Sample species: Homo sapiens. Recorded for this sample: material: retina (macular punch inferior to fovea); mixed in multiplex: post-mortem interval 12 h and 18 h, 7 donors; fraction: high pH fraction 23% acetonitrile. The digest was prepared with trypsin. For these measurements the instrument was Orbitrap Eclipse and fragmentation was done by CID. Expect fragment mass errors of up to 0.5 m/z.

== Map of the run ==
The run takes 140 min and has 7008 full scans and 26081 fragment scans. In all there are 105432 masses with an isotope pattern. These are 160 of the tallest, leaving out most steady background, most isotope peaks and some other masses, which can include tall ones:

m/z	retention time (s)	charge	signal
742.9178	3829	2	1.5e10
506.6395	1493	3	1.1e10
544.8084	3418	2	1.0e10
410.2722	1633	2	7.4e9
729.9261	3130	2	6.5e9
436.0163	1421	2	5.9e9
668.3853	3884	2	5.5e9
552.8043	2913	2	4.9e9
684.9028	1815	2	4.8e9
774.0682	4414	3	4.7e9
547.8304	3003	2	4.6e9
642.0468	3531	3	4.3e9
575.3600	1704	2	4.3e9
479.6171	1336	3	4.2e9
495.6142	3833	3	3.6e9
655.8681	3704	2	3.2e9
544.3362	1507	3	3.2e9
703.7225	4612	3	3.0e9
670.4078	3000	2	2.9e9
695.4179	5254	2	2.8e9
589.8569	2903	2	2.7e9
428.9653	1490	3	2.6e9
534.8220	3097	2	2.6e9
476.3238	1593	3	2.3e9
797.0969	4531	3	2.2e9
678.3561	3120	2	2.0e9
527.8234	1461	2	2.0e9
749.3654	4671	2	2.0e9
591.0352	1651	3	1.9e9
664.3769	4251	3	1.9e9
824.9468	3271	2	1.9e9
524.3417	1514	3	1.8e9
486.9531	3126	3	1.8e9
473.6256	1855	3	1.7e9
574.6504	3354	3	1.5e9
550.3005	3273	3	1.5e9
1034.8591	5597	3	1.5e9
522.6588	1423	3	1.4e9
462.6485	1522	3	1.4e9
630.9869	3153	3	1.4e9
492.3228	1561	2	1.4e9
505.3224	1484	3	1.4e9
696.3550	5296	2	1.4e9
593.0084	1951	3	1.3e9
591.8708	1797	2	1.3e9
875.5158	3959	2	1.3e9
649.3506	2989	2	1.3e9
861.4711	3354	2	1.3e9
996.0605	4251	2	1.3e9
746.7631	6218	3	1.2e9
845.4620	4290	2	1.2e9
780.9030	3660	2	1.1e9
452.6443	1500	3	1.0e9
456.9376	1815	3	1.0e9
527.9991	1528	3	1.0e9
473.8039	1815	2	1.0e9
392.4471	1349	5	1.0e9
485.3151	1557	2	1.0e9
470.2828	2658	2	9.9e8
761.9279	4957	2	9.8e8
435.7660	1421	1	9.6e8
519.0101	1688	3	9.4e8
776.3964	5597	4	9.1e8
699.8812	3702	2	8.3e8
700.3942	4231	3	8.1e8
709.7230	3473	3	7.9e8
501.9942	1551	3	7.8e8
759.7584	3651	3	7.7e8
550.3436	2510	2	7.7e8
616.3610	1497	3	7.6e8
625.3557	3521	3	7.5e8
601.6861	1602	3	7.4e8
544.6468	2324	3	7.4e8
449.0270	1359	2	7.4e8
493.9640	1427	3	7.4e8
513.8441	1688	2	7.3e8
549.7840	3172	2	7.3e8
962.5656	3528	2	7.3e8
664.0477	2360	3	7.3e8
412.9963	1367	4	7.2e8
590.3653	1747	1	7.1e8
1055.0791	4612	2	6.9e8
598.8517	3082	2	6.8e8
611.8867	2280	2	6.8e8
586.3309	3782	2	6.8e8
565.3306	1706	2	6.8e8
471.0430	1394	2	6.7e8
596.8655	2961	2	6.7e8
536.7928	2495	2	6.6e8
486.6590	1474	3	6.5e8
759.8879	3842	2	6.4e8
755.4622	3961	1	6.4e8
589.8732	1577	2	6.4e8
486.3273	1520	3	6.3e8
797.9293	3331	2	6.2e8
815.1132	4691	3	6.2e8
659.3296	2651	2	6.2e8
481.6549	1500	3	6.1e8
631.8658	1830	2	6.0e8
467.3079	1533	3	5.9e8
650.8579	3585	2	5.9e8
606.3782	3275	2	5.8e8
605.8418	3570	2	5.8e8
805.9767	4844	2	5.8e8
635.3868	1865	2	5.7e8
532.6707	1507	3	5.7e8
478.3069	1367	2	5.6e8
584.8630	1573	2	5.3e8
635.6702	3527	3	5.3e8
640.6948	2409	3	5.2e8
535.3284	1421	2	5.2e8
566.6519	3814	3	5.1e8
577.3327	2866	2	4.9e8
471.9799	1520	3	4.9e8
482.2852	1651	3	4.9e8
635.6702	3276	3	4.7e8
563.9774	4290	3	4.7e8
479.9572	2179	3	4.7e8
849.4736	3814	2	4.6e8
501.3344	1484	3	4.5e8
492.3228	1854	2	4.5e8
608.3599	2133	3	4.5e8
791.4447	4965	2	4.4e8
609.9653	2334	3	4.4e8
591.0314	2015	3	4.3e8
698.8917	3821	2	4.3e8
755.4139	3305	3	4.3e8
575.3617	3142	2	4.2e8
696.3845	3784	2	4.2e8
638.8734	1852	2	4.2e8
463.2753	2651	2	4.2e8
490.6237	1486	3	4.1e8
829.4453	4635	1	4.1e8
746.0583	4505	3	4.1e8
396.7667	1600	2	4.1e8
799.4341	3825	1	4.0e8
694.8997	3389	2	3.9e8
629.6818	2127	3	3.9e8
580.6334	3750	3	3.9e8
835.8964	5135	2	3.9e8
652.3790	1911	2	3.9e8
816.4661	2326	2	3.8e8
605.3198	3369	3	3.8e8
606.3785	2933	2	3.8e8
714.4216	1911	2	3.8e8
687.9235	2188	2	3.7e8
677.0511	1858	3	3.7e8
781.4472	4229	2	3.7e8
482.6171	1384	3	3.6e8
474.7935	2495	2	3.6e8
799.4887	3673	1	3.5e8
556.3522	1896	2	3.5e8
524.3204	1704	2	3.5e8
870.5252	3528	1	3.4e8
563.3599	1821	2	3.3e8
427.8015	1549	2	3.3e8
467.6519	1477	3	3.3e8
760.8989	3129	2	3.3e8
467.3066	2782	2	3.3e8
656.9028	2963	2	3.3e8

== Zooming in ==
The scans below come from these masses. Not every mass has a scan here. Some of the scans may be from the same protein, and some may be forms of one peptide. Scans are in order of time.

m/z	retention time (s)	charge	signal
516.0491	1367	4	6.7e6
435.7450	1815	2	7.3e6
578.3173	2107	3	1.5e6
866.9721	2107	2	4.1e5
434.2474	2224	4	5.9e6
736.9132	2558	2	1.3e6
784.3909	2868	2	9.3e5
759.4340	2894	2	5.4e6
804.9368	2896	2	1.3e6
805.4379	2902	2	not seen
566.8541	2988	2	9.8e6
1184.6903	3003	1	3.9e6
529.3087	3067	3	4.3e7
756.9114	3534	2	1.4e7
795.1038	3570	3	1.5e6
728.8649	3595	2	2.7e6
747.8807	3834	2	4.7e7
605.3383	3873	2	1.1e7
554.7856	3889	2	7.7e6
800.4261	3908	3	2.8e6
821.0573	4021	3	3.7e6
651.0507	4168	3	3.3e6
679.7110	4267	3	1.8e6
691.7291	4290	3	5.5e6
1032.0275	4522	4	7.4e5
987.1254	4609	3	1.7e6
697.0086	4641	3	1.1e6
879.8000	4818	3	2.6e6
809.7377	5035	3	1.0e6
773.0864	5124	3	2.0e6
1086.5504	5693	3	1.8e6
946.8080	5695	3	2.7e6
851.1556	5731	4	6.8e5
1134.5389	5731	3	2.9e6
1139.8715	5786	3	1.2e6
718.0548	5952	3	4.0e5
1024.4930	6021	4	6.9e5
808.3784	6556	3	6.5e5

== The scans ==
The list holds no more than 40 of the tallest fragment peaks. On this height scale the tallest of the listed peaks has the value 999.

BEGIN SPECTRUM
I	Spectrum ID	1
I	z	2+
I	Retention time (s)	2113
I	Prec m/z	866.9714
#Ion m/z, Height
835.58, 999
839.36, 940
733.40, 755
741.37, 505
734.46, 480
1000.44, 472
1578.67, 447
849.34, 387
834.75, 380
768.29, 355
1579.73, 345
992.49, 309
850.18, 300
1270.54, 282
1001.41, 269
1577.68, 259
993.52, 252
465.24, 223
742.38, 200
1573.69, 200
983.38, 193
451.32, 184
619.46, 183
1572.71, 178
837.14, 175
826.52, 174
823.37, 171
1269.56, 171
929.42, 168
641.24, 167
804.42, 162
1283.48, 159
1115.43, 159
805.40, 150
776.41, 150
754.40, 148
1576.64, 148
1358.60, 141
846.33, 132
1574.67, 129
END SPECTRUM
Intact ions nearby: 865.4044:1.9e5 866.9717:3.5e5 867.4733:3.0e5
Ion assignments: y1 = 451.32 | y4 = 733.40 | y5 = 804.42 | y7 = 992.49 | y9 = 1270.54 | b4 = 741.37 | b6 = 929.42 | b7 = 1000.44 | b4+i = 742.38 | b7+i = 1001.41
What it could be: {"[TMTpro]-ASYDTSAPNAK[TMTpro]": "99%"}

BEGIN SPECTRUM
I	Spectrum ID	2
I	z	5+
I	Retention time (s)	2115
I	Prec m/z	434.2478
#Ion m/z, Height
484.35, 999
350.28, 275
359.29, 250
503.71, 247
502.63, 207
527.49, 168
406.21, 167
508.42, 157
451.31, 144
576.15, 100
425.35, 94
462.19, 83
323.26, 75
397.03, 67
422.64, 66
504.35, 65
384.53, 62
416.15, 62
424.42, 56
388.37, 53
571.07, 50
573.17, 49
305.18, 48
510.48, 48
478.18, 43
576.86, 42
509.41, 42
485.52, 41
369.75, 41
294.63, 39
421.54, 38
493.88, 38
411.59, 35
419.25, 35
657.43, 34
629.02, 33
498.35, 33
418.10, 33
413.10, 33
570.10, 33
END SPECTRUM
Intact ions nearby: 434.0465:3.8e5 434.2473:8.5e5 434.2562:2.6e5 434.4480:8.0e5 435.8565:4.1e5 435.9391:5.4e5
Ion assignments: no ion series assigned
What it could be: unassigned

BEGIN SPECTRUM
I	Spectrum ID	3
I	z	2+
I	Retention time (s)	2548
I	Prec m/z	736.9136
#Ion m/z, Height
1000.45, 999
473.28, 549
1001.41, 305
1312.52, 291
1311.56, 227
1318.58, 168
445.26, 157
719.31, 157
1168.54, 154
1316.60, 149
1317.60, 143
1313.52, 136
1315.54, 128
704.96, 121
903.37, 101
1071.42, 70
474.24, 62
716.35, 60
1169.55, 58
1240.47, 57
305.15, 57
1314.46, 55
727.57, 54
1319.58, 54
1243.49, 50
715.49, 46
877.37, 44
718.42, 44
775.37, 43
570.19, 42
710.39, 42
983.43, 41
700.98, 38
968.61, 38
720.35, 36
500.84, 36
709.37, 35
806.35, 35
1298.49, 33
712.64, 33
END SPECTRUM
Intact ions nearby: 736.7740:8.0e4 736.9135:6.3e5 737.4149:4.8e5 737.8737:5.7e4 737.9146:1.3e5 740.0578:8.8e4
Ion assignments: y7 = 709.37 | y8 = 806.35 | y9 = 903.37 | y10 = 1000.45 | y10^2 = 500.84 | y11 = 1071.42 | b2 = 473.28 | b3 = 570.19 | b6 = 877.37 | b11 = 1298.49 | y10-NH3 = 983.43 | a2 = 445.26 | b2+i = 474.24 | y10+i = 1001.41
What it could be: {"[TMTpro]-PAPPPISGGGYR": "99%"}

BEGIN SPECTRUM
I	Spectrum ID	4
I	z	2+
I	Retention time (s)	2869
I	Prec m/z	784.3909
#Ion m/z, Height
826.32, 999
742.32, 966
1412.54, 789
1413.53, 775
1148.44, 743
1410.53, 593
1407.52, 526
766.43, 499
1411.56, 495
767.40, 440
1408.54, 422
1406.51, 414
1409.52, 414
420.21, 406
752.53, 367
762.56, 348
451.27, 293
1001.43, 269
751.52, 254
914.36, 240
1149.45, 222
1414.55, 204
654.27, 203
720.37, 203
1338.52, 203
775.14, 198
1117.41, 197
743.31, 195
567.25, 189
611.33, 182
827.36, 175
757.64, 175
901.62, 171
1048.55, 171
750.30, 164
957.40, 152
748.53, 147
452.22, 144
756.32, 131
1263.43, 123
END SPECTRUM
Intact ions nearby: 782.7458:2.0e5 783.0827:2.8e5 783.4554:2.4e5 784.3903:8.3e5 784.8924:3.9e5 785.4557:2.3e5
Ion assignments: y1 = 451.27 | y2 = 611.33 | y3 = 742.32 | y5 = 914.36 | y6 = 1001.43 | y7 = 1148.44 | b1 = 420.21 | b2 = 567.25 | b3 = 654.27 | b5 = 826.32 | b6 = 957.40 | b7 = 1117.41 | precursor-H2O^2 = 775.14 | y3+i = 743.31 | b5+i = 827.36 | y7+i = 1149.45
What it could be: {"[TMTpro]-DFSGDMC[Carbamidomethyl]K[TMTpro]": "99%"}

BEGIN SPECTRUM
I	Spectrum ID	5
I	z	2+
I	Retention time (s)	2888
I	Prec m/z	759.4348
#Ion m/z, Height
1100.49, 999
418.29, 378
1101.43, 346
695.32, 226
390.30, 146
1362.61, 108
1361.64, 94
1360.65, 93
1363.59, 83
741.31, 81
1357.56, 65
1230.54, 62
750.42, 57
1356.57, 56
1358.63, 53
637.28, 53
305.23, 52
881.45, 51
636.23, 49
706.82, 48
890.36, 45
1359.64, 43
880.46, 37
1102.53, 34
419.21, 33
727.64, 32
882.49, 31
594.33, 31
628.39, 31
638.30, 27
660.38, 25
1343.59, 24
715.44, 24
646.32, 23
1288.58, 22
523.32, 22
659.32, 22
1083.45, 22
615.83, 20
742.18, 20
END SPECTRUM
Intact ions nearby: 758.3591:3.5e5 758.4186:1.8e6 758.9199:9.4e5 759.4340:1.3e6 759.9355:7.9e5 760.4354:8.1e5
Ion assignments: y5 = 659.32 | y8 = 890.36 | y10 = 1100.49 | b1 = 418.29 | b3 = 628.39 | b4 = 715.44 | b9 = 1230.54 | b10 = 1343.59 | a1 = 390.30 | precursor-H2O^2 = 750.42 | b1+i = 419.21 | y10+i = 1101.43
What it could be: {"[TMTpro]-IPLSGSNQEIR": "99%"}

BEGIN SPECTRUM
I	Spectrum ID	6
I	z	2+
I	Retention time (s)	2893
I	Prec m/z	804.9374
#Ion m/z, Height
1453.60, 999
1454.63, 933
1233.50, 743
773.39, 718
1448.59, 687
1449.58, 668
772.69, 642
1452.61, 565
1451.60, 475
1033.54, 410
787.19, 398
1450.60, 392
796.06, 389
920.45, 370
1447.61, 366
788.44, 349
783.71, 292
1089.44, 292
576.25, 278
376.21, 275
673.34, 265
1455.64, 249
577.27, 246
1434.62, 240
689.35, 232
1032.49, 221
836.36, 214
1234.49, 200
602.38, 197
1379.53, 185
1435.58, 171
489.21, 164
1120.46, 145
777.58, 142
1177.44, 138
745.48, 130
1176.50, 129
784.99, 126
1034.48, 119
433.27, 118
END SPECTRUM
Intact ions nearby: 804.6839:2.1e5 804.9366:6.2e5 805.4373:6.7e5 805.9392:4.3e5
Ion assignments: y4 = 489.21 | y5 = 576.25 | y6 = 689.35 | y7 = 836.36 | y9 = 1032.49 | y10 = 1089.44 | y11 = 1176.50 | y12 = 1233.50 | b1 = 376.21 | b2 = 433.27 | b4 = 577.27 | b6 = 773.39 | b7 = 920.45 | b8 = 1033.54 | b9 = 1120.46 | b12 = 1434.62 | precursor-H2O^2 = 796.06 | b8+i = 1034.48 | y12+i = 1234.49 | b12+i = 1435.58
What it could be: {"[TMTpro]-AGSGPVFLSGQER": "99%"}

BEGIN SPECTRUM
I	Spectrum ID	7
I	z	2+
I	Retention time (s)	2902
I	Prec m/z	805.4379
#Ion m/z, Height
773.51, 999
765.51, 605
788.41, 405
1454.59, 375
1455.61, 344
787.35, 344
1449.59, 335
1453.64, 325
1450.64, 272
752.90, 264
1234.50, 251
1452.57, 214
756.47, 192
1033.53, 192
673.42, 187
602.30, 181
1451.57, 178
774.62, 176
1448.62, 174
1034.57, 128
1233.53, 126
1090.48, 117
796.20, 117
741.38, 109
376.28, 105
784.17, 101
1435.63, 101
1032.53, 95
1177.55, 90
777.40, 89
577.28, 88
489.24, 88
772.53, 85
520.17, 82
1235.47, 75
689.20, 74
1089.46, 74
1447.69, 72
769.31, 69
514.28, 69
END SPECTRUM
Ion assignments: y4 = 489.24 | y6 = 689.20 | y9 = 1032.53 | y10 = 1089.46 | y12 = 1233.53 | b1 = 376.28 | b3 = 520.17 | b4 = 577.28 | b6 = 773.51 | b8 = 1033.53 | b10 = 1177.55 | precursor-H2O^2 = 796.20 | b6+i = 774.62 | b8+i = 1034.57
What it could be: {"[TMTpro]-AGSGPVFLSGQER with an M+1 precursor": "99%"}

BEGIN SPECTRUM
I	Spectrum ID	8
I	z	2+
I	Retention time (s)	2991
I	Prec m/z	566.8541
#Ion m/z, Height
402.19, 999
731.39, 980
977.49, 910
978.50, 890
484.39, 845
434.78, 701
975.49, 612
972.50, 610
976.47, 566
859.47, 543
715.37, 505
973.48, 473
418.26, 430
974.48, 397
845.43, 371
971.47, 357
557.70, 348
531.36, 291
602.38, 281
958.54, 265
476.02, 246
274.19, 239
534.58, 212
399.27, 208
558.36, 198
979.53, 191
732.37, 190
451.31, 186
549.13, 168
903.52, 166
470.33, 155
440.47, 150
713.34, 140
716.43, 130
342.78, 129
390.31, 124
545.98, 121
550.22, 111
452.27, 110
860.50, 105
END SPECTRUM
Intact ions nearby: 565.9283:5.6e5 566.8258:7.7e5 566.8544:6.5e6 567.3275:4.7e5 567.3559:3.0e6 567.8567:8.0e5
Ion assignments: y4 = 402.19 | y7 = 715.37 | b1 = 418.26 | b2 = 531.36 | b4 = 731.39 | b6 = 845.43 | b7 = 958.54 | b4-H2O = 713.34 | a1 = 390.31 | b3 or y6 = 602.38 | precursor-H2O^2 = 557.70 | y7+i = 716.43 | b4+i = 732.37
What it could be: {"[TMTpro]-ILAEGGIR": "99%"}

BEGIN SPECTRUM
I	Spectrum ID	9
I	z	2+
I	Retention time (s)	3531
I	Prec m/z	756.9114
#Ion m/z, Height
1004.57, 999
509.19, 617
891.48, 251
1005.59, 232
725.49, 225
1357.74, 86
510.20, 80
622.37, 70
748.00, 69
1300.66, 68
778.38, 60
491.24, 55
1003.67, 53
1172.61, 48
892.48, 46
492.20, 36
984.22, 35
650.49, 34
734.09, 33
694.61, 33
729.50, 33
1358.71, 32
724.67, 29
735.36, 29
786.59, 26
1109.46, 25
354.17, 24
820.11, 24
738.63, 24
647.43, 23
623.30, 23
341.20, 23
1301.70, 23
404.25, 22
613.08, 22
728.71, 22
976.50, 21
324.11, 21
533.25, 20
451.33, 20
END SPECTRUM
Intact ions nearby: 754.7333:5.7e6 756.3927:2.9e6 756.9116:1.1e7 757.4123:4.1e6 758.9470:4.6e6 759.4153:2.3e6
Ion assignments: y3 = 341.20 | y5 = 509.19 | y6 = 622.37 | y7 = 735.36 | y10 = 1109.46 | b1 = 404.25 | b2 = 533.25 | b3 = 647.43 | b4 = 778.38 | b5 = 891.48 | b6 = 1004.57 | b8 = 1172.61 | b9 = 1300.66 | b10 = 1357.74 | y3-NH3 = 324.11 | a6 = 976.50 | precursor-H2O^2 = 748.00 | y5+i = 510.20 | y6+i = 623.30 | b5+i = 892.48 | b6+i = 1005.59 | b9+i = 1301.70 | b10+i = 1358.71
What it could be: {"[TMTpro]-VENMIIPAQGH": "99%"}

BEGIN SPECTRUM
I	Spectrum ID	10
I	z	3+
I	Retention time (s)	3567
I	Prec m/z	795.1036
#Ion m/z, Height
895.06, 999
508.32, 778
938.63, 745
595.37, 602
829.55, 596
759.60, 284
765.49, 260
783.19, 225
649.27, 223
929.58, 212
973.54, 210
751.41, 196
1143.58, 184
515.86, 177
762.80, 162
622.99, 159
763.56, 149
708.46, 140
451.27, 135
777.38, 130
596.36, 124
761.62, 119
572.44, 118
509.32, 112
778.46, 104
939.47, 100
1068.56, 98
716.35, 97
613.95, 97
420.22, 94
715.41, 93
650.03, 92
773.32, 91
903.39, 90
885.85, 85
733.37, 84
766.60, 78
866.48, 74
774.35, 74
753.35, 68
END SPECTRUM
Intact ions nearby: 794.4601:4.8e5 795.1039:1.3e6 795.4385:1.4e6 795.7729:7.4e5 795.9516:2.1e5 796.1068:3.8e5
Ion assignments: y1 = 451.27 | y2 = 508.32 | y3 = 595.37 | y4 = 708.46 | y5 = 765.49 | y6 = 866.48 | y8 = 1068.56 | b1 = 420.22 | b4 = 716.35 | b7 = 973.54 | b9 = 1143.58 | b9^2 = 572.44 | b10^2 = 622.99 | b13^2 = 759.60 | b16^2 = 895.06 | b17^2 = 938.63 | b10-H2O^2 = 613.95 | b15-H2O^2 = 829.55 | b17-H2O^2 = 929.58 | y2+i = 509.32 | y3+i = 596.36 | y5+i = 766.60
What it could be: {"[TMTpro]-DPAQASVGLTADSTGLSGK[TMTpro]": "99%"}

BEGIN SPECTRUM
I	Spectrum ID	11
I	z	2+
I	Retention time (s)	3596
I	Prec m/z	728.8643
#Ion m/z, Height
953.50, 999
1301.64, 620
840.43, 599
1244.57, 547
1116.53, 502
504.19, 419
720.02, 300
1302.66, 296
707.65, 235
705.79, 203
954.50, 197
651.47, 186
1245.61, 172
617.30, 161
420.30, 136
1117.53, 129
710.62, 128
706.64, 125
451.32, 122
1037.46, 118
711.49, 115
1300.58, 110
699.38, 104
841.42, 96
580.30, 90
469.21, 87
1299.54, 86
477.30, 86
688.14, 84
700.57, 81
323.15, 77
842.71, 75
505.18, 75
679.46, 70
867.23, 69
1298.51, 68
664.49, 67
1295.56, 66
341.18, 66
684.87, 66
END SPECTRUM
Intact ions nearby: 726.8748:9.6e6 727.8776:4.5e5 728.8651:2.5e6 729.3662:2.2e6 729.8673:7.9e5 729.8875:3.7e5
Ion assignments: y3 = 341.18 | y4 = 504.19 | y5 = 617.30 | y8 = 1037.46 | b1 = 420.30 | b2 = 580.30 | b4 = 840.43 | b5 = 953.50 | b6 = 1116.53 | b7 = 1244.57 | b8 = 1301.64 | y3-H2O = 323.15 | a3 = 699.38 | precursor-H2O^2 = 720.02 | y4+i = 505.18 | b4+i = 841.42 | b5+i = 954.50 | b6+i = 1117.53 | b7+i = 1245.61 | b8+i = 1302.66
What it could be: {"[TMTpro]-DC[Carbamidomethyl]FIIYQGH": "99%"}

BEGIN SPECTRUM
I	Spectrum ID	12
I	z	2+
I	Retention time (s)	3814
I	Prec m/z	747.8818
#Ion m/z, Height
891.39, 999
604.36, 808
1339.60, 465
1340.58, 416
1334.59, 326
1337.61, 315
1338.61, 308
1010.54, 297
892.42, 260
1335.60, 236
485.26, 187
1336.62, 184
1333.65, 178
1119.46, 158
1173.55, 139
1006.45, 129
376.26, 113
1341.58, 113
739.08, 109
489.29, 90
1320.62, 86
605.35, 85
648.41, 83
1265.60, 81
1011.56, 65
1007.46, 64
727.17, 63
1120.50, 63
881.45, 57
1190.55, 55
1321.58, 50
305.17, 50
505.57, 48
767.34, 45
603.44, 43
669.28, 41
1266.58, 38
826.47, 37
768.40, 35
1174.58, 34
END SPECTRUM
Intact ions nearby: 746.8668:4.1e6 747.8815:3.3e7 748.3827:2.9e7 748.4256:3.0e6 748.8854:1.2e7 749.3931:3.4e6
Ion assignments: y3 = 485.26 | y6 = 891.39 | y7 = 1006.45 | y8 = 1119.46 | b1 = 376.26 | b2 = 489.29 | b3 = 604.36 | b4 = 767.34 | b5 = 881.45 | b6 = 1010.54 | b7 = 1173.55 | b8 = 1320.62 | y2-NH3 = 305.17 | precursor-H2O^2 = 739.08 | b3+i = 605.35 | y6+i = 892.42 | y7+i = 1007.46 | b6+i = 1011.56 | y8+i = 1120.50 | b7+i = 1174.58 | b8+i = 1321.58
What it could be: {"[TMTpro]-ALDYNEYFR": "99%"}

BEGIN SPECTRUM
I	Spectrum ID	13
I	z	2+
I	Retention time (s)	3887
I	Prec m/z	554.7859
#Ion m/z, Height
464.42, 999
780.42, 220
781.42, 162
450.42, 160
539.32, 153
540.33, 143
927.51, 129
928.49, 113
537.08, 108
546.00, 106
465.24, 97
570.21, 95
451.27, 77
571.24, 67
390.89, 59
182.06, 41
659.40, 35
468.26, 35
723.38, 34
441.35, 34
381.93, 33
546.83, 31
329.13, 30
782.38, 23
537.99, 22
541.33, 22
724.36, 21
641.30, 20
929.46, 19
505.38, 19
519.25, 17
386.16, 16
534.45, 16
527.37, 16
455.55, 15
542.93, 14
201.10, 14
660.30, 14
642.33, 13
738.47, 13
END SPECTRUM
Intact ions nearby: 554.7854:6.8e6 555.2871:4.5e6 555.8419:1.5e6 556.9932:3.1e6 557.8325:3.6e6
Ion assignments: y1 = 182.06 | y2 = 329.13 | y3 = 386.16 | y5 = 570.21 | y6 = 641.30 | b1 = 468.26 | b2 = 539.32 | b4 = 723.38 | b5 = 780.42 | b6 = 927.51 | precursor-H2O^2 = 546.00
What it could be: {"[TMTpro]-YAPSGFY": "98%"}

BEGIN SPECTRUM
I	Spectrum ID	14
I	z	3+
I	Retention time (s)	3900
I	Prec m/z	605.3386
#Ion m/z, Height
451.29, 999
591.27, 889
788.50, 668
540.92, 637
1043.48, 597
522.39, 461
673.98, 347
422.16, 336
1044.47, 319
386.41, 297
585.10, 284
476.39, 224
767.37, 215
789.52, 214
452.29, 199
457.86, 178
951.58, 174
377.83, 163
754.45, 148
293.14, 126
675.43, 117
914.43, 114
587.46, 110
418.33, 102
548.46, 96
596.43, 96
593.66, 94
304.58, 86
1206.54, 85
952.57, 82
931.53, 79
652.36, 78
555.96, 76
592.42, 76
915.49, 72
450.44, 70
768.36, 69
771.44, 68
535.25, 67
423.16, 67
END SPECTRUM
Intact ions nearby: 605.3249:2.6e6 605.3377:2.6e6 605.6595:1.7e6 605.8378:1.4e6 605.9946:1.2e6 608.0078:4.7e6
Ion assignments: no ion series assigned
What it could be: unidentified

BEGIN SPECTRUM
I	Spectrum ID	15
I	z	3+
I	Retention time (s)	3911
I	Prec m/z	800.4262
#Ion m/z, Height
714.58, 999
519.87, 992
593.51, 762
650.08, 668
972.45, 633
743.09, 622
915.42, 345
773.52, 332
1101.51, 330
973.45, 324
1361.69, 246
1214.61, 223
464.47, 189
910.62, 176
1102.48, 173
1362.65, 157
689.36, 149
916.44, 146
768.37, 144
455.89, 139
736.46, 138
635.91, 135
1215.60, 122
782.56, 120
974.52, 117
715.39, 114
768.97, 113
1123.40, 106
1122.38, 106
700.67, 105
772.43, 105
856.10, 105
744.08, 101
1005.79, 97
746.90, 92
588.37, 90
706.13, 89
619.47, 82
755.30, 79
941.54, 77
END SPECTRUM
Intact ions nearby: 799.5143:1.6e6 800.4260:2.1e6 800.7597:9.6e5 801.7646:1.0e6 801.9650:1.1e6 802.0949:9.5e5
Ion assignments: y6 = 689.36 | y8 = 915.42 | y9 = 972.45 | y10 = 1101.51 | y11 = 1214.61 | y12 = 1361.69 | b3 = 588.37 | b5 = 773.52 | b6 = 910.62 | b6^2 = 455.89 | b7^2 = 519.87 | b8^2 = 593.51 | b9^2 = 650.08 | b10^2 = 714.58 | b11^2 = 743.09 | b13^2 = 856.10 | b16^2 = 1005.79 | y13-H2O^2 = 736.46 | b5-H2O = 755.30 | b12-H2O^2 = 782.56 | y8+i = 916.44 | y9+i = 973.45 | y10+i = 1102.48 | y11+i = 1215.60 | y12+i = 1362.65
What it could be: {"[TMTpro]-GILGQHQFLEGPEGIENTR": "99%"}

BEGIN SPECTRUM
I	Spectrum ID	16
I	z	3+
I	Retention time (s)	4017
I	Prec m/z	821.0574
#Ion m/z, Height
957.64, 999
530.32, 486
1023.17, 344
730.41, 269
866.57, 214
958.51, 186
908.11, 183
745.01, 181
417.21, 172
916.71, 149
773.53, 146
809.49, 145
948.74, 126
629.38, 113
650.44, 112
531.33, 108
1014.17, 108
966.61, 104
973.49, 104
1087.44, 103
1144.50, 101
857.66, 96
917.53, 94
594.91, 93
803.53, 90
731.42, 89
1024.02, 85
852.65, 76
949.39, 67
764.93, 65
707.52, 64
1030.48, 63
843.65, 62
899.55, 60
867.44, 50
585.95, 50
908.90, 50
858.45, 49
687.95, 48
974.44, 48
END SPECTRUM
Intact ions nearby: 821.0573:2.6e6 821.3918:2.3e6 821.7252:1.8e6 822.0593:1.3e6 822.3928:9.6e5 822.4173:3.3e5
Ion assignments: y3 = 417.21 | y4 = 530.32 | y5 = 629.38 | y6 = 730.41 | y9 = 1030.48 | y12^2 = 687.95 | b6 = 1087.44 | b7^2 = 594.91 | b11^2 = 773.53 | b12^2 = 866.57 | b14^2 = 966.61 | b15^2 = 1023.17 | y7-NH3 = 899.55 | b9-H2O^2 = 707.52 | b13-H2O^2 = 908.11 | b14-H2O^2 = 957.64 | b15-H2O^2 = 1014.17 | y13^2 or b10^2 = 745.01 | y8 or b5 = 973.49 | y10 or b17^2 = 1144.50 | y4+i = 531.33 | y6+i = 731.42
What it could be: {"[TMTpro]-VYC[Carbamidomethyl]DMNTENGGWTVIQNR": "99%"}

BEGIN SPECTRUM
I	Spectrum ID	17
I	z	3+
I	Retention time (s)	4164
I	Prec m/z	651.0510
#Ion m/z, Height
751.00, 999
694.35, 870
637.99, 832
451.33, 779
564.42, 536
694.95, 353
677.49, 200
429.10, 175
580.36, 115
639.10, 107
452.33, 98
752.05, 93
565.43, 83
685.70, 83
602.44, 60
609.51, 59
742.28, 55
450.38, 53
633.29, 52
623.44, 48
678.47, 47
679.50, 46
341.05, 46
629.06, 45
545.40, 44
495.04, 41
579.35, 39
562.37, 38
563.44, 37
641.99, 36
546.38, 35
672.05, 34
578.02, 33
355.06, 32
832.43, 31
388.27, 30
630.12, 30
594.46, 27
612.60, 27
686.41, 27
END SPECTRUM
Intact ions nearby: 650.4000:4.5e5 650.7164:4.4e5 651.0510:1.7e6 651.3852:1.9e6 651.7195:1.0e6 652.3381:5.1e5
Ion assignments: y1 = 451.33 | y2 = 564.42 | y3 = 677.49 | b5 = 832.43 | b7^2 = 545.40 | b8^2 = 602.44 | b9^2 = 637.99 | b10^2 = 694.35 | b11^2 = 751.00 | a3 = 562.37 | y1+i = 452.33 | y2+i = 565.43 | y3+i = 678.47
What it could be: {"[TMTpro]-VADLEQENALLK[TMTpro]": "90%"}

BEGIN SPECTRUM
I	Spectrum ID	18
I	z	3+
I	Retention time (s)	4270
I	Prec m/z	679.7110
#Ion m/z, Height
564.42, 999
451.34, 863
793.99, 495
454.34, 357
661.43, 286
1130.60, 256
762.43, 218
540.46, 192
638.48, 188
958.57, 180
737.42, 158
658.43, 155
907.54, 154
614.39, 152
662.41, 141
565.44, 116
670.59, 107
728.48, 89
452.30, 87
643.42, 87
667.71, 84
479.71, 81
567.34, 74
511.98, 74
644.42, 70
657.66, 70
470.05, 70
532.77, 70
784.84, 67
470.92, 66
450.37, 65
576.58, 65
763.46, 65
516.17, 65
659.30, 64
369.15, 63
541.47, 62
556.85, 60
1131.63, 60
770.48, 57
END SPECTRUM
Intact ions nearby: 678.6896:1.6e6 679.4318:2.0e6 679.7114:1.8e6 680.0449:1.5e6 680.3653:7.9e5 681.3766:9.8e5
Ion assignments: y1 = 451.34 | y2 = 564.42 | y5 = 907.54 | y5^2 = 454.34 | y6^2 = 511.98 | y7^2 = 540.46 | y9^2 = 638.48 | b3 = 661.43 | b4 = 762.43 | b6 = 958.57 | b6^2 = 479.71 | b8 = 1130.60 | b9^2 = 614.39 | b12^2 = 793.99 | b3-H2O = 643.42 | b8-H2O^2 = 556.85 | b11-H2O^2 = 728.48 | b12-H2O^2 = 784.84 | b11^2 or y11-H2O^2 = 737.42 | y1+i = 452.30 | y2+i = 565.44 | b4+i = 763.46 | b8+i = 1131.63
What it could be: {"[TMTpro]-LQDTPVGDPMDLK[TMTpro]": "99%"}

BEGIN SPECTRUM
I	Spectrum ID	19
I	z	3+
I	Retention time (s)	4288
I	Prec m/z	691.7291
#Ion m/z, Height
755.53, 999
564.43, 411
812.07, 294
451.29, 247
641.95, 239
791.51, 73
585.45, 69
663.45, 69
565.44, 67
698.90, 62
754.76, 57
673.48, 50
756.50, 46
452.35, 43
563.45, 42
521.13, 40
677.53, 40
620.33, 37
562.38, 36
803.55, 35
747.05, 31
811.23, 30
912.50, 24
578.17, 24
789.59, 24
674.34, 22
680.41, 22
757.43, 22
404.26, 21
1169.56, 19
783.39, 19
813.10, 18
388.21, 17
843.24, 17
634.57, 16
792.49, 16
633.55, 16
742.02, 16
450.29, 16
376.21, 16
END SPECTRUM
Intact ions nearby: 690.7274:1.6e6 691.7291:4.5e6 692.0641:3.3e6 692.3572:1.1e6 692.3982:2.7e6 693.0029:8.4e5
Ion assignments: y1 = 451.29 | y2 = 564.43 | y3 = 677.53 | y4 = 791.51 | b3 = 620.33 | b4 = 783.39 | b5 = 912.50 | b7 = 1169.56 | b7^2 = 585.45 | b8^2 = 641.95 | b9^2 = 698.90 | b10^2 = 755.53 | b11^2 = 812.07 | y1+i = 452.35 | y2+i = 565.44 | y4+i = 792.49
What it could be: {"[TMTpro]-DTVYEEQINILK[TMTpro]": "99%"}

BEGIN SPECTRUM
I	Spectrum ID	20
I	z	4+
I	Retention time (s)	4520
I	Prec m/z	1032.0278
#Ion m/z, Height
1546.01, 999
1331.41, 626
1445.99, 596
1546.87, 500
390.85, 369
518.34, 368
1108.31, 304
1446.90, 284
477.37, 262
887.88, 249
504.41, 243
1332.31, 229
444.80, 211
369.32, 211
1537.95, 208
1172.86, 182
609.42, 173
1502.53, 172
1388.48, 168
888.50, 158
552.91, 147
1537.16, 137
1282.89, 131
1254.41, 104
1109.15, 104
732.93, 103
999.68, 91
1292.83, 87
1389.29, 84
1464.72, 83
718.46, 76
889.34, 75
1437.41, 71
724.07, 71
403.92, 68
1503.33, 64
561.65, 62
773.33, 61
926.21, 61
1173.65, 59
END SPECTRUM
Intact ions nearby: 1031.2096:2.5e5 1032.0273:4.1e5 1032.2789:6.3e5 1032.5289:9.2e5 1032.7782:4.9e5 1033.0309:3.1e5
Ion assignments: y8 = 773.33 | y23^2 = 1108.31 | y24^2 = 1172.86 | y25^2 = 1254.41 | y26^2 = 1282.89 | y27^2 = 1331.41 | y28^2 = 1388.48 | y28^3 = 926.21 | y29^2 = 1445.99 | y30^2 = 1502.53 | y31^2 = 1546.01 | b1^2 = 369.32 | b2 = 888.50 | b2^2 = 444.80 | b3^2 = 518.34 | b4^2 = 561.65 | b7 = 1464.72 | b7^2 = 732.93 | y31-H2O^2 or y31-NH3^2 = 1537.16 | b2+i = 889.34
What it could be: {"[TMTpro]-K[TMTpro]C[Trioxidation]FSIDNPGYEPEVVAVHPGGDTVAIGGVDGNVR": "40%"}

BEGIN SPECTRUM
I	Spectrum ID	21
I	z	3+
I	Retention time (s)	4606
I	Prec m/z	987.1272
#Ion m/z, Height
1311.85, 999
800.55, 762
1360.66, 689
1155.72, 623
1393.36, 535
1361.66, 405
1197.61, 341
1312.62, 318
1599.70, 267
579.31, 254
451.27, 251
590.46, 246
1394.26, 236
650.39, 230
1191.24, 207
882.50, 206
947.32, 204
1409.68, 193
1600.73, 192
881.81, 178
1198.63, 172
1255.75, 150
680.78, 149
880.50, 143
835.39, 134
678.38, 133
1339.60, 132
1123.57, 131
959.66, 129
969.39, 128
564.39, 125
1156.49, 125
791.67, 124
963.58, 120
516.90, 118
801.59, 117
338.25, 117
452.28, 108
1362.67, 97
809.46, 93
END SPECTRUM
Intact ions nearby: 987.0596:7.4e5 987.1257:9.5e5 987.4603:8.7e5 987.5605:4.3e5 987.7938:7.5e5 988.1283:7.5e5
Ion assignments: y2 = 338.25 | y3 = 451.27 | y4 = 579.31 | y5 = 650.39 | y7 = 835.39 | y8 = 963.58 | y9 = 1123.57 | y11 = 1339.60 | y13 = 1599.70 | y13^2 = 800.55 | y14^2 = 881.81 | b3 = 678.38 | b4 = 809.46 | b5 = 880.50 | b8 = 1197.61 | b9 = 1360.66 | b17^2 = 1155.72 | b18^2 = 1191.24 | b20^2 = 1311.85 | b21^2 = 1393.36 | b8+i = 1198.63 | b9+i = 1361.66 | y13+i = 1600.73
What it could be: {"[TMTpro]-MLEMATSEYPYSEC[Carbamidomethyl]QNAAQIYR": "99%"}

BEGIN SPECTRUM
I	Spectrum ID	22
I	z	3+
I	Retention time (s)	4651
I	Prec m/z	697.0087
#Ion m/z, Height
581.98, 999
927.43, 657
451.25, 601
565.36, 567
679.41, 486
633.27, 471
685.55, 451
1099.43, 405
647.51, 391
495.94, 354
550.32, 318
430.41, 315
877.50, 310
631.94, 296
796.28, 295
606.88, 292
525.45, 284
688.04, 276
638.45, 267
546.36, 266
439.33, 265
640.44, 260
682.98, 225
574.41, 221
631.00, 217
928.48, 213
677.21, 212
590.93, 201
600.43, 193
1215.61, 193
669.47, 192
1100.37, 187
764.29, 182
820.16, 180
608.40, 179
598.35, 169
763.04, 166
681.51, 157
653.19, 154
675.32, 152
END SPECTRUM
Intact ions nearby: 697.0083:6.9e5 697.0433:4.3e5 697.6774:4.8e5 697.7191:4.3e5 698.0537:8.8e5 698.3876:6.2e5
Ion assignments: y6 = 796.28 | y7 = 927.43 | y9 = 1099.43 | y9^2 = 550.32 | y10^2 = 606.88 | y12^2 = 685.55 | y14^2 = 763.04 | b2 = 565.36 | b6 = 877.50 | b6^2 = 439.33 | b7^2 = 495.94 | b9^2 = 581.98 | b10^2 = 647.51 | b10-H2O^2 = 638.45 | b11-H2O^2 = 688.04 | y7+i = 928.48 | y9+i = 1100.37
What it could be: {"[TMTpro]-FIPGSALN[Deamidated]GMVEM[Oxidation]MDR": "35%", "[TMTpro]-FIPGSALN[Deamidated]GMVEMM[Oxidation]DR": "35%"}
The peaks do not settle the modification site.

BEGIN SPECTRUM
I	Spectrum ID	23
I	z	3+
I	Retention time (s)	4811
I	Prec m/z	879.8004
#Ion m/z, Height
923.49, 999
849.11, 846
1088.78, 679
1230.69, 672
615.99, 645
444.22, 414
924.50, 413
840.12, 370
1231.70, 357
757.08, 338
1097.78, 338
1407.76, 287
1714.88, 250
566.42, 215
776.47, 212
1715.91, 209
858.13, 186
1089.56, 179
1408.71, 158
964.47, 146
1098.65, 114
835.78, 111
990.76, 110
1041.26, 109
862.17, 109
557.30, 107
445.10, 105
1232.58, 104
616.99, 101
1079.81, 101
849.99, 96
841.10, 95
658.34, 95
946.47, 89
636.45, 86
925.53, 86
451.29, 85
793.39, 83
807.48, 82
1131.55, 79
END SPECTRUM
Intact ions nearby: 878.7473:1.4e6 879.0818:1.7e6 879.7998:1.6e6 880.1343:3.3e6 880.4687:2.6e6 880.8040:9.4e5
Ion assignments: y5 = 444.22 | y6 = 557.30 | y7 = 658.34 | y10 = 923.49 | y15 = 1407.76 | b4 = 776.47 | b7 = 1131.55 | b7^2 = 566.42 | b8 = 1230.69 | b8^2 = 615.99 | b11^2 = 757.08 | b12^2 = 807.48 | b13 = 1714.88 | b13^2 = 858.13 | b16^2 = 990.76 | b17^2 = 1041.26 | b18^2 = 1097.78 | b13-H2O^2 = 849.11 | b18-H2O^2 = 1088.78 | b15-H2O^2 or b15-NH3^2 = 946.47 | y5+i = 445.10 | y10+i = 924.50 | b8+i = 1231.70 | y15+i = 1408.71 | b13+i = 1715.91
What it could be: {"[TMTpro]-EVGWVQQVPNATTPPATLPSSGP": "90%"}

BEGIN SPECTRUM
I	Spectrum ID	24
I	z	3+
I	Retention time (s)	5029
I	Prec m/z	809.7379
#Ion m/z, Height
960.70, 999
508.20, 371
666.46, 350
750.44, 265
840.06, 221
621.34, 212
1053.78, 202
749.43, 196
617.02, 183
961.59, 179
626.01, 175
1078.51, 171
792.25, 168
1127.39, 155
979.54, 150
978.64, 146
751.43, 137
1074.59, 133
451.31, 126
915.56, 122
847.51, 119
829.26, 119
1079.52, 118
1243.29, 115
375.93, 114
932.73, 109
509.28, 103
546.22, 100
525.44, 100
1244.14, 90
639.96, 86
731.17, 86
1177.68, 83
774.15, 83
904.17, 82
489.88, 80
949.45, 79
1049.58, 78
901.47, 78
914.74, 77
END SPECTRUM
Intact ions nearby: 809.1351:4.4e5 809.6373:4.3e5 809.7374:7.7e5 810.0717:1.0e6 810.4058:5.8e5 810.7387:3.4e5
Ion assignments: y3 = 508.20 | y4 = 621.34 | y5 = 749.43 | y7 = 949.45 | y8 = 1078.51 | y9 = 1177.68 | b5 = 847.51 | b6 = 978.64 | b6^2 = 489.88 | b7 = 1049.58 | b7^2 = 525.44 | b9^2 = 626.01 | b13^2 = 840.06 | b14^2 = 904.17 | b15^2 = 960.70 | b16^2 = 1053.78 | b17^2 = 1127.39 | b9-H2O^2 = 617.02 | b10-H2O^2 = 666.46 | y3+i = 509.28 | y8+i = 1079.52
What it could be: {"[TMTpro]-SNLDLMANSVEEAQIWM[Oxidation]R": "99%"}

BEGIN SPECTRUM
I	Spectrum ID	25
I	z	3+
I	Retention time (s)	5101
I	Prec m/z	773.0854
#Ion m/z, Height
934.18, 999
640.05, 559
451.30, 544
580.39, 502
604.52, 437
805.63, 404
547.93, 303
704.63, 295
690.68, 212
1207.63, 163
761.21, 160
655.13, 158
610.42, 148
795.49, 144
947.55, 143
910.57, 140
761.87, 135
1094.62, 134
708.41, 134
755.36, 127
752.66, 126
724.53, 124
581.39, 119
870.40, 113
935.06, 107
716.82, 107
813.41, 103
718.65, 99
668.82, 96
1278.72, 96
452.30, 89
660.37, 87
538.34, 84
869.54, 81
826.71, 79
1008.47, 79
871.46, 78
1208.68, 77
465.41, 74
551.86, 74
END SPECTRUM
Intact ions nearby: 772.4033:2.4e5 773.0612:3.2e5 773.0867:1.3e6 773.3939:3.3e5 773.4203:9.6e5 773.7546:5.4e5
Ion assignments: y1 = 451.30 | y2 = 580.39 | y3 = 708.41 | y4 = 795.49 | y5 = 910.57 | b3 = 660.37 | b6 = 947.55 | b7 = 1094.62 | b7^2 = 547.93 | b8 = 1207.63 | b8^2 = 604.52 | b9 = 1278.72 | b9^2 = 640.05 | b10^2 = 704.63 | b11^2 = 761.87 | b12^2 = 805.63 | b13^2 = 869.54 | b14^2 = 934.18 | y1+i = 452.30 | y2+i = 581.39 | b8+i = 1208.68
What it could be: {"[TMTpro]-LLEASEFLAEDSQEK[TMTpro]": "99%"}

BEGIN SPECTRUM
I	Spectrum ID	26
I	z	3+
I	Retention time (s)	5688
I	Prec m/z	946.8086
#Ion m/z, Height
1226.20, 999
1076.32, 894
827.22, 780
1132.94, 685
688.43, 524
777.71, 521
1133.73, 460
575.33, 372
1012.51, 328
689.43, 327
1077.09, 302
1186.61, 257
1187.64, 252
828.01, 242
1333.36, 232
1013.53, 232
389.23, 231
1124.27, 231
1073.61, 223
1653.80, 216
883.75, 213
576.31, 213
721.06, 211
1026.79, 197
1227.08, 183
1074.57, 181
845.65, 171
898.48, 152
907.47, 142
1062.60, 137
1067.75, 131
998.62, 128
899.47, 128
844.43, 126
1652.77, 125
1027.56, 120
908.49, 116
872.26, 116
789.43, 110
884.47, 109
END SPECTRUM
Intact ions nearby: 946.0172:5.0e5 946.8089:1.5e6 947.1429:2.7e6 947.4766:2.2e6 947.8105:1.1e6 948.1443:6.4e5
Ion assignments: y3 = 389.23 | y4 = 575.33 | y5 = 688.43 | y7 = 844.43 | y9 = 1073.61 | y10 = 1186.61 | b5 = 898.48 | b6 = 1012.51 | b10^2 = 721.06 | b11^2 = 777.71 | b12 = 1652.77 | b12^2 = 827.22 | b13^2 = 883.75 | b16^2 = 1026.79 | b17^2 = 1076.32 | b18^2 = 1132.94 | b6+i = 1013.53 | y9+i = 1074.57
What it could be: {"[TMTpro]-NC[Carbamidomethyl]ATFNPTDDLVLNDGVLWDVR": "90%"}

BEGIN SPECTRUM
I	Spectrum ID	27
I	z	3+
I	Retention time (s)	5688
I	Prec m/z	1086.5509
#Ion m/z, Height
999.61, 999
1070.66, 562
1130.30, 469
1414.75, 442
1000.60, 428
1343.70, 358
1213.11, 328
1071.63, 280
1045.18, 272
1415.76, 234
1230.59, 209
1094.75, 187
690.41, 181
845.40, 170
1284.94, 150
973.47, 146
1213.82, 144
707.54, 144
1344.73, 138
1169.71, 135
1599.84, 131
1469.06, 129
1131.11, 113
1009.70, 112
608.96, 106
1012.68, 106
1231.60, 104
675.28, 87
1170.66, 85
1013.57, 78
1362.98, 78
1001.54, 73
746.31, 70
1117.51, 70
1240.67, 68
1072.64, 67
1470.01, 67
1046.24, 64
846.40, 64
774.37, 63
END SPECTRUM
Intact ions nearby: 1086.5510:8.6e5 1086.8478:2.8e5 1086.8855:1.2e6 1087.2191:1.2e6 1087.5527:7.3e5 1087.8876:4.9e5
Ion assignments: y6 = 690.41 | y9 = 999.61 | y10 = 1070.66 | y11 = 1169.71 | y12 = 1240.67 | b4 = 845.40 | b5 = 973.47 | b7 = 1117.51 | b8 = 1230.59 | b9 = 1343.70 | b10 = 1414.75 | b12 = 1599.84 | b15^2 = 1009.70 | b16^2 = 1045.18 | b17^2 = 1094.75 | b18^2 = 1130.30 | b21^2 = 1284.94 | b25-H2O^2 = 1469.06 | b4+i = 846.40 | y9+i = 1000.60 | y10+i = 1071.63 | y11+i = 1170.66 | b8+i = 1231.60 | b9+i = 1344.73 | b10+i = 1415.76
What it could be: {"[TMTpro]-FDDYQGSLLAGQC[Carbamidomethyl]EEAVAPLVTATIER": "90%"}

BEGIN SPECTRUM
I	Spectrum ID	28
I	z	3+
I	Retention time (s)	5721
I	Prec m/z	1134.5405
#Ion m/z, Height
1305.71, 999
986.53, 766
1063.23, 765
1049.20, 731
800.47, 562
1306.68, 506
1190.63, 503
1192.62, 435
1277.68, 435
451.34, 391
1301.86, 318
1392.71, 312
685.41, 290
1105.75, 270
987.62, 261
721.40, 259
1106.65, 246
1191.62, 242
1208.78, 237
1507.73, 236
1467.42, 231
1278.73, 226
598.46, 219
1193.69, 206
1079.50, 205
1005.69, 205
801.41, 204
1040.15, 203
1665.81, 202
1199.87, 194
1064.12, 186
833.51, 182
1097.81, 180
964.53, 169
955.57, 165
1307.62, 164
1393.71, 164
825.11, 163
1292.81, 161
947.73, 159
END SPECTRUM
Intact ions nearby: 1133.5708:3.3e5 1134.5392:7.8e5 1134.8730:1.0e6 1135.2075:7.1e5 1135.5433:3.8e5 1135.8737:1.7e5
Ion assignments: y1 = 451.34 | y2 = 598.46 | y3 = 685.41 | y4 = 800.47 | y5 = 986.53 | y7 = 1190.63 | y8 = 1277.68 | y14^2 = 947.73 | y15^2 = 1005.69 | y16^2 = 1049.20 | y17^2 = 1105.75 | b4 = 721.40 | b6 = 964.53 | b7 = 1079.50 | b8 = 1192.62 | b9 = 1305.71 | b10 = 1392.71 | b11 = 1507.73 | b13 = 1665.81 | b13^2 = 833.51 | b17^2 = 1063.23 | b20^2 = 1208.78 | b21^2 = 1301.86 | y16-H2O^2 = 1040.15 | b18-H2O^2 = 1097.81 | b21-H2O^2 = 1292.81 | b24-H2O^2 = 1467.42 | y4+i = 801.41 | y5+i = 987.62 | y7+i = 1191.62 | b8+i = 1193.69 | y8+i = 1278.73 | b9+i = 1306.68 | b10+i = 1393.71
What it could be: {"[TMTpro]-ADMVNEDLLSDGTSENESGFWDSFK[TMTpro]": "99%"}

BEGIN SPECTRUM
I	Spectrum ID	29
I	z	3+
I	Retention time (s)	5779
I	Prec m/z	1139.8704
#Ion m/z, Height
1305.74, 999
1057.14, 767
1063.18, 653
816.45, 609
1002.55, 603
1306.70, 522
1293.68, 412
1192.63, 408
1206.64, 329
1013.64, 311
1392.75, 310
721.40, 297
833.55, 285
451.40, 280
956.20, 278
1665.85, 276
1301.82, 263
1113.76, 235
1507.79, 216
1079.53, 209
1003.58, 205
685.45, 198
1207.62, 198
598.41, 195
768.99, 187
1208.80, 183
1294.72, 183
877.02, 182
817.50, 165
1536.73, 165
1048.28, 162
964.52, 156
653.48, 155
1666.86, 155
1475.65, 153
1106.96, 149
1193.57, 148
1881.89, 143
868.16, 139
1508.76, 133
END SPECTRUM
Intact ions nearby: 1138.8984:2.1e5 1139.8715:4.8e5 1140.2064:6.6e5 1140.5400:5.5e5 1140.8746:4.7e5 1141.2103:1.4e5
Ion assignments: y1 = 451.40 | y2 = 598.41 | y3 = 685.45 | y5 = 1002.55 | y7 = 1206.64 | y8 = 1293.68 | y10 = 1536.73 | y10^2 = 768.99 | y14^2 = 956.20 | y15^2 = 1013.64 | y16^2 = 1057.14 | y17^2 = 1113.76 | b4 = 721.40 | b6 = 964.52 | b7 = 1079.53 | b8 = 1192.63 | b9 = 1305.74 | b9^2 = 653.48 | b10 = 1392.75 | b11 = 1507.79 | b15 = 1881.89 | b17^2 = 1063.18 | b18^2 = 1106.96 | b13^2 or y11^2 = 833.55 | b14-H2O^2 or y12-H2O^2 = 868.16 | y12^2 or b14^2 = 877.02 | y11 or b13 = 1665.85 | y5+i = 1003.58 | b8+i = 1193.57 | y7+i = 1207.62 | y8+i = 1294.72 | b9+i = 1306.70 | b11+i = 1508.76
What it could be: {"[TMTpro]-ADMVNEDLLSDGTSENESGFW[Oxidation]DSFK[TMTpro]": "40%"}

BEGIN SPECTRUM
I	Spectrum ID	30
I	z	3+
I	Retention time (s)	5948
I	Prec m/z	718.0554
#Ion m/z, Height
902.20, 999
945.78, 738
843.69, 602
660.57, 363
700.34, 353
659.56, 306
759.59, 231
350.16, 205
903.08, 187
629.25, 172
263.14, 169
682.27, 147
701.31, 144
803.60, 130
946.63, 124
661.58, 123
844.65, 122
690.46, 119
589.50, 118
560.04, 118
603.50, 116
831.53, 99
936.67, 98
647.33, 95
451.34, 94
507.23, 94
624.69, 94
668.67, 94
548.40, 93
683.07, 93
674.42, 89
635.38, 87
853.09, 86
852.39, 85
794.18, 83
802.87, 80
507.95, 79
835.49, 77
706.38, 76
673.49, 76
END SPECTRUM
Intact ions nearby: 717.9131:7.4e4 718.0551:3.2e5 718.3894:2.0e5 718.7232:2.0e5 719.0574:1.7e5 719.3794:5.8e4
Ion assignments: y2 = 263.14 | y3 = 350.16 | y5 = 548.40 | y6 = 635.38 | y7 = 706.38 | y8 = 835.49 | b6 = 831.53 | b9^2 = 560.04 | b11^2 = 659.56 | b13^2 = 759.59 | b14^2 = 802.87 | b15^2 = 852.39 | b16^2 = 902.20 | b17^2 = 945.78 | b5-H2O = 700.34 | b14-H2O^2 = 794.18 | b15-H2O^2 = 843.69 | b17-H2O^2 = 936.67 | a5 = 690.46 | b5-H2O+i = 701.31
What it could be: {"[TMTpro]-AADVGISLSQAEASVVSPF": "90%"}

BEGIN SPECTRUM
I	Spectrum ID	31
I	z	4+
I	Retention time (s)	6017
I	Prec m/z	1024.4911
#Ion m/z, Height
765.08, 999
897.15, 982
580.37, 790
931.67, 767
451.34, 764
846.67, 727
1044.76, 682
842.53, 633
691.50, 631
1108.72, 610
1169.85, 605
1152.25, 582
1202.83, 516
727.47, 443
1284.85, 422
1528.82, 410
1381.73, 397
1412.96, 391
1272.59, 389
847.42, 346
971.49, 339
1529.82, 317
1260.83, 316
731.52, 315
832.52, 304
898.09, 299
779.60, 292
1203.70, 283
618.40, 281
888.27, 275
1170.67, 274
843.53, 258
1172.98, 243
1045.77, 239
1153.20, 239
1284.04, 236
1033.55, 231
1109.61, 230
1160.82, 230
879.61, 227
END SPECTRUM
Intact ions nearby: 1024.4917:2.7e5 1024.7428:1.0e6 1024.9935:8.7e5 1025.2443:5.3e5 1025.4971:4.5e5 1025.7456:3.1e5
Ion assignments: y1 = 451.34 | y2 = 580.37 | y3 = 727.47 | y4 = 842.53 | y5 = 971.49 | y8 = 1272.59 | y11^2 = 779.60 | y13^2 = 879.61 | y17^2 = 1044.76 | y18^2 = 1108.72 | y19^2 = 1152.25 | y20^2 = 1202.83 | y21^2 = 1284.04 | b3 = 618.40 | b4 = 731.52 | b5 = 832.52 | b10 = 1381.73 | b11 = 1528.82 | b19^2 = 1169.85 | b19-H2O^2 = 1160.82 | b21-H2O^2 = 1260.83 | y4+i = 843.53 | b11+i = 1529.82
What it could be: {"[TMTpro]-ELALTSAEDFFYTSQGGDTSIEGVDDAEDFEK[TMTpro]": "99%"}

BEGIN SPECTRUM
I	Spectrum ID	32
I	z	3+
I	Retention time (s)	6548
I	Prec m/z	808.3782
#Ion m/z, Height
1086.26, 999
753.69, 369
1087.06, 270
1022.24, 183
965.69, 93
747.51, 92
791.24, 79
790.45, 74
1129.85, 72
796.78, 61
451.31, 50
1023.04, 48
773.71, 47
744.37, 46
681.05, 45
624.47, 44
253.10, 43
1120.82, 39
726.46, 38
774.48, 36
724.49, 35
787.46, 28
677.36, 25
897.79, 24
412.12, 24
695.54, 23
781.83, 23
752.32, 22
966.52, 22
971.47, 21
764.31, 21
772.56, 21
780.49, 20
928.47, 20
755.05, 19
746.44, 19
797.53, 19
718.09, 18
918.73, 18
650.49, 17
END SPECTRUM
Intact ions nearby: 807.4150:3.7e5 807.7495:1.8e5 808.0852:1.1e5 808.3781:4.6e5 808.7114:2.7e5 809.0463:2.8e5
Ion assignments: y2 = 253.10 | y6 = 746.44 | b3 = 677.36 | b5 = 971.47 | b8^2 = 681.05 | b13^2 = 965.69 | b14^2 = 1022.24 | b15^2 = 1086.26 | b16^2 = 1129.85
What it could be: {"[TMTpro]-EQDFFFELDAMDHLQSF": "85%"}

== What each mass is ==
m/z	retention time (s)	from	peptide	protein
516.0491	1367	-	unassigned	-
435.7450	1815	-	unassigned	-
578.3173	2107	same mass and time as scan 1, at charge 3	[TMTpro]-ASYDTSAPNAK[TMTpro]	METTL14
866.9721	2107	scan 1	[TMTpro]-ASYDTSAPNAK[TMTpro]	METTL14
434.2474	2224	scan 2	unassigned	-
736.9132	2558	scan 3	[TMTpro]-PAPPPISGGGYR	FGB
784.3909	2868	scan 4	[TMTpro]-DFSGDMC[Carbamidomethyl]K[TMTpro]	UBTF
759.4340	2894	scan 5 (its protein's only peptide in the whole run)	[TMTpro]-IPLSGSNQEIR	ERMN (rests on one peptide)
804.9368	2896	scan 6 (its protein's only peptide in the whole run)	[TMTpro]-AGSGPVFLSGQER	NPM2 (rests on one peptide)
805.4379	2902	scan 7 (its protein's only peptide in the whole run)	[TMTpro]-AGSGPVFLSGQER with an M+1 precursor	NPM2 (rests on one peptide)
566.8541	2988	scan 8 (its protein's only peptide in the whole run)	[TMTpro]-ILAEGGIR	SLC25A27 (rests on one peptide)
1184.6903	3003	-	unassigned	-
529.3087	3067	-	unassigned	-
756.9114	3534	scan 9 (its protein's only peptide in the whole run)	[TMTpro]-VENMIIPAQGH	LMAN1 (rests on one peptide)
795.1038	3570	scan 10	[TMTpro]-DPAQASVGLTADSTGLSGK[TMTpro]	WNK2
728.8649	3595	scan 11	[TMTpro]-DC[Carbamidomethyl]FIIYQGH	NDUFS1
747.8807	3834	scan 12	[TMTpro]-ALDYNEYFR	PRTFDC1 (or a close relative)
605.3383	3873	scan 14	unassigned	-
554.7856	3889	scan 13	[TMTpro]-YAPSGFY	WDR1
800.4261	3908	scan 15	[TMTpro]-GILGQHQFLEGPEGIENTR	ITGA2
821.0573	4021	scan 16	[TMTpro]-VYC[Carbamidomethyl]DMNTENGGWTVIQNR	FGB
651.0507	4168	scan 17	[TMTpro]-VADLEQENALLK[TMTpro]	MYO5B
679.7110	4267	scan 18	[TMTpro]-LQDTPVGDPMDLK[TMTpro]	ATP13A2
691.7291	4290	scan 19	[TMTpro]-DTVYEEQINILK[TMTpro]	MYO5B
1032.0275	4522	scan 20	[TMTpro]-K[TMTpro]C[Trioxidation]FSIDNPGYEPEVVAVHPGGDTVAIGGVDGNVR (only a guess)	WDR1, if the peptide is right
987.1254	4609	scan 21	[TMTpro]-MLEMATSEYPYSEC[Carbamidomethyl]QNAAQIYR	WNK2 (or a close relative)
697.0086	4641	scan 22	[TMTpro]-FIPGSALN[Deamidated]GMVEM[Oxidation]MDR (only a guess)	IARS2, if the peptide is right
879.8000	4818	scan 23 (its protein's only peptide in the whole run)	[TMTpro]-EVGWVQQVPNATTPPATLPSSGP	CYGB (rests on one peptide)
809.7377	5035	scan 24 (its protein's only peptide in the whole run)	[TMTpro]-SNLDLMANSVEEAQIWM[Oxidation]R	PLCD4 (rests on one peptide)
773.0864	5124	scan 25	[TMTpro]-LLEASEFLAEDSQEK[TMTpro]	UGGT1
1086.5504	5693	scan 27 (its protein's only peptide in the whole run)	[TMTpro]-FDDYQGSLLAGQC[Carbamidomethyl]EEAVAPLVTATIER	LANCL3 (rests on one peptide)
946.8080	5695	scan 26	[TMTpro]-NC[Carbamidomethyl]ATFNPTDDLVLNDGVLWDVR	DCAF1
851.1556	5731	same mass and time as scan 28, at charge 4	[TMTpro]-ADMVNEDLLSDGTSENESGFWDSFK[TMTpro]	UGGT1
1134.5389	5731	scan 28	[TMTpro]-ADMVNEDLLSDGTSENESGFWDSFK[TMTpro]	UGGT1
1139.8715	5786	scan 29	[TMTpro]-ADMVNEDLLSDGTSENESGFW[Oxidation]DSFK[TMTpro] (only a guess)	UGGT1, if the peptide is right
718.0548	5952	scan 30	[TMTpro]-AADVGISLSQAEASVVSPF	ATP13A2
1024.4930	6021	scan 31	[TMTpro]-ELALTSAEDFFYTSQGGDTSIEGVDDAEDFEK[TMTpro]	MYO5B
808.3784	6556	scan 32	[TMTpro]-EQDFFFELDAMDHLQSF	LUC7L2

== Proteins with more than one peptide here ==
- Scans 3 and 16: 2 peptides of Fibrinogen beta chain (FGB, P02675). These scans cover residues 61-72 and 268-285 of its 491 residues.
- Scans 10 and 21: 2 peptides of Serine/threonine-protein kinase WNK2 (WNK2, Q9Y3S1). These scans cover residues 386-407 and 2025-2043 of its 2297 residues. 1 of the peptides could also come from a close relative.
- Scans 17, 19 and 31: 3 peptides of Unconventional myosin-Vb (MYO5B, Q9ULV0). These scans cover residues 276-307, 570-581 and 1017-1028 of its 1848 residues.
- Scans 18 and 30: 2 peptides of Polyamine-transporting ATPase 13A2 (ATP13A2, Q9NQ11). These scans cover residues 564-576 and 888-906 of its 1180 residues.
- Scans 25 and 28: 2 peptides of UDP-glucose:glycoprotein glucosyltransferase 1 (UGGT1, Q9NYU2). These scans cover residues 61-75 and 1213-1237 of its 1555 residues. Scan 29 may belong here too.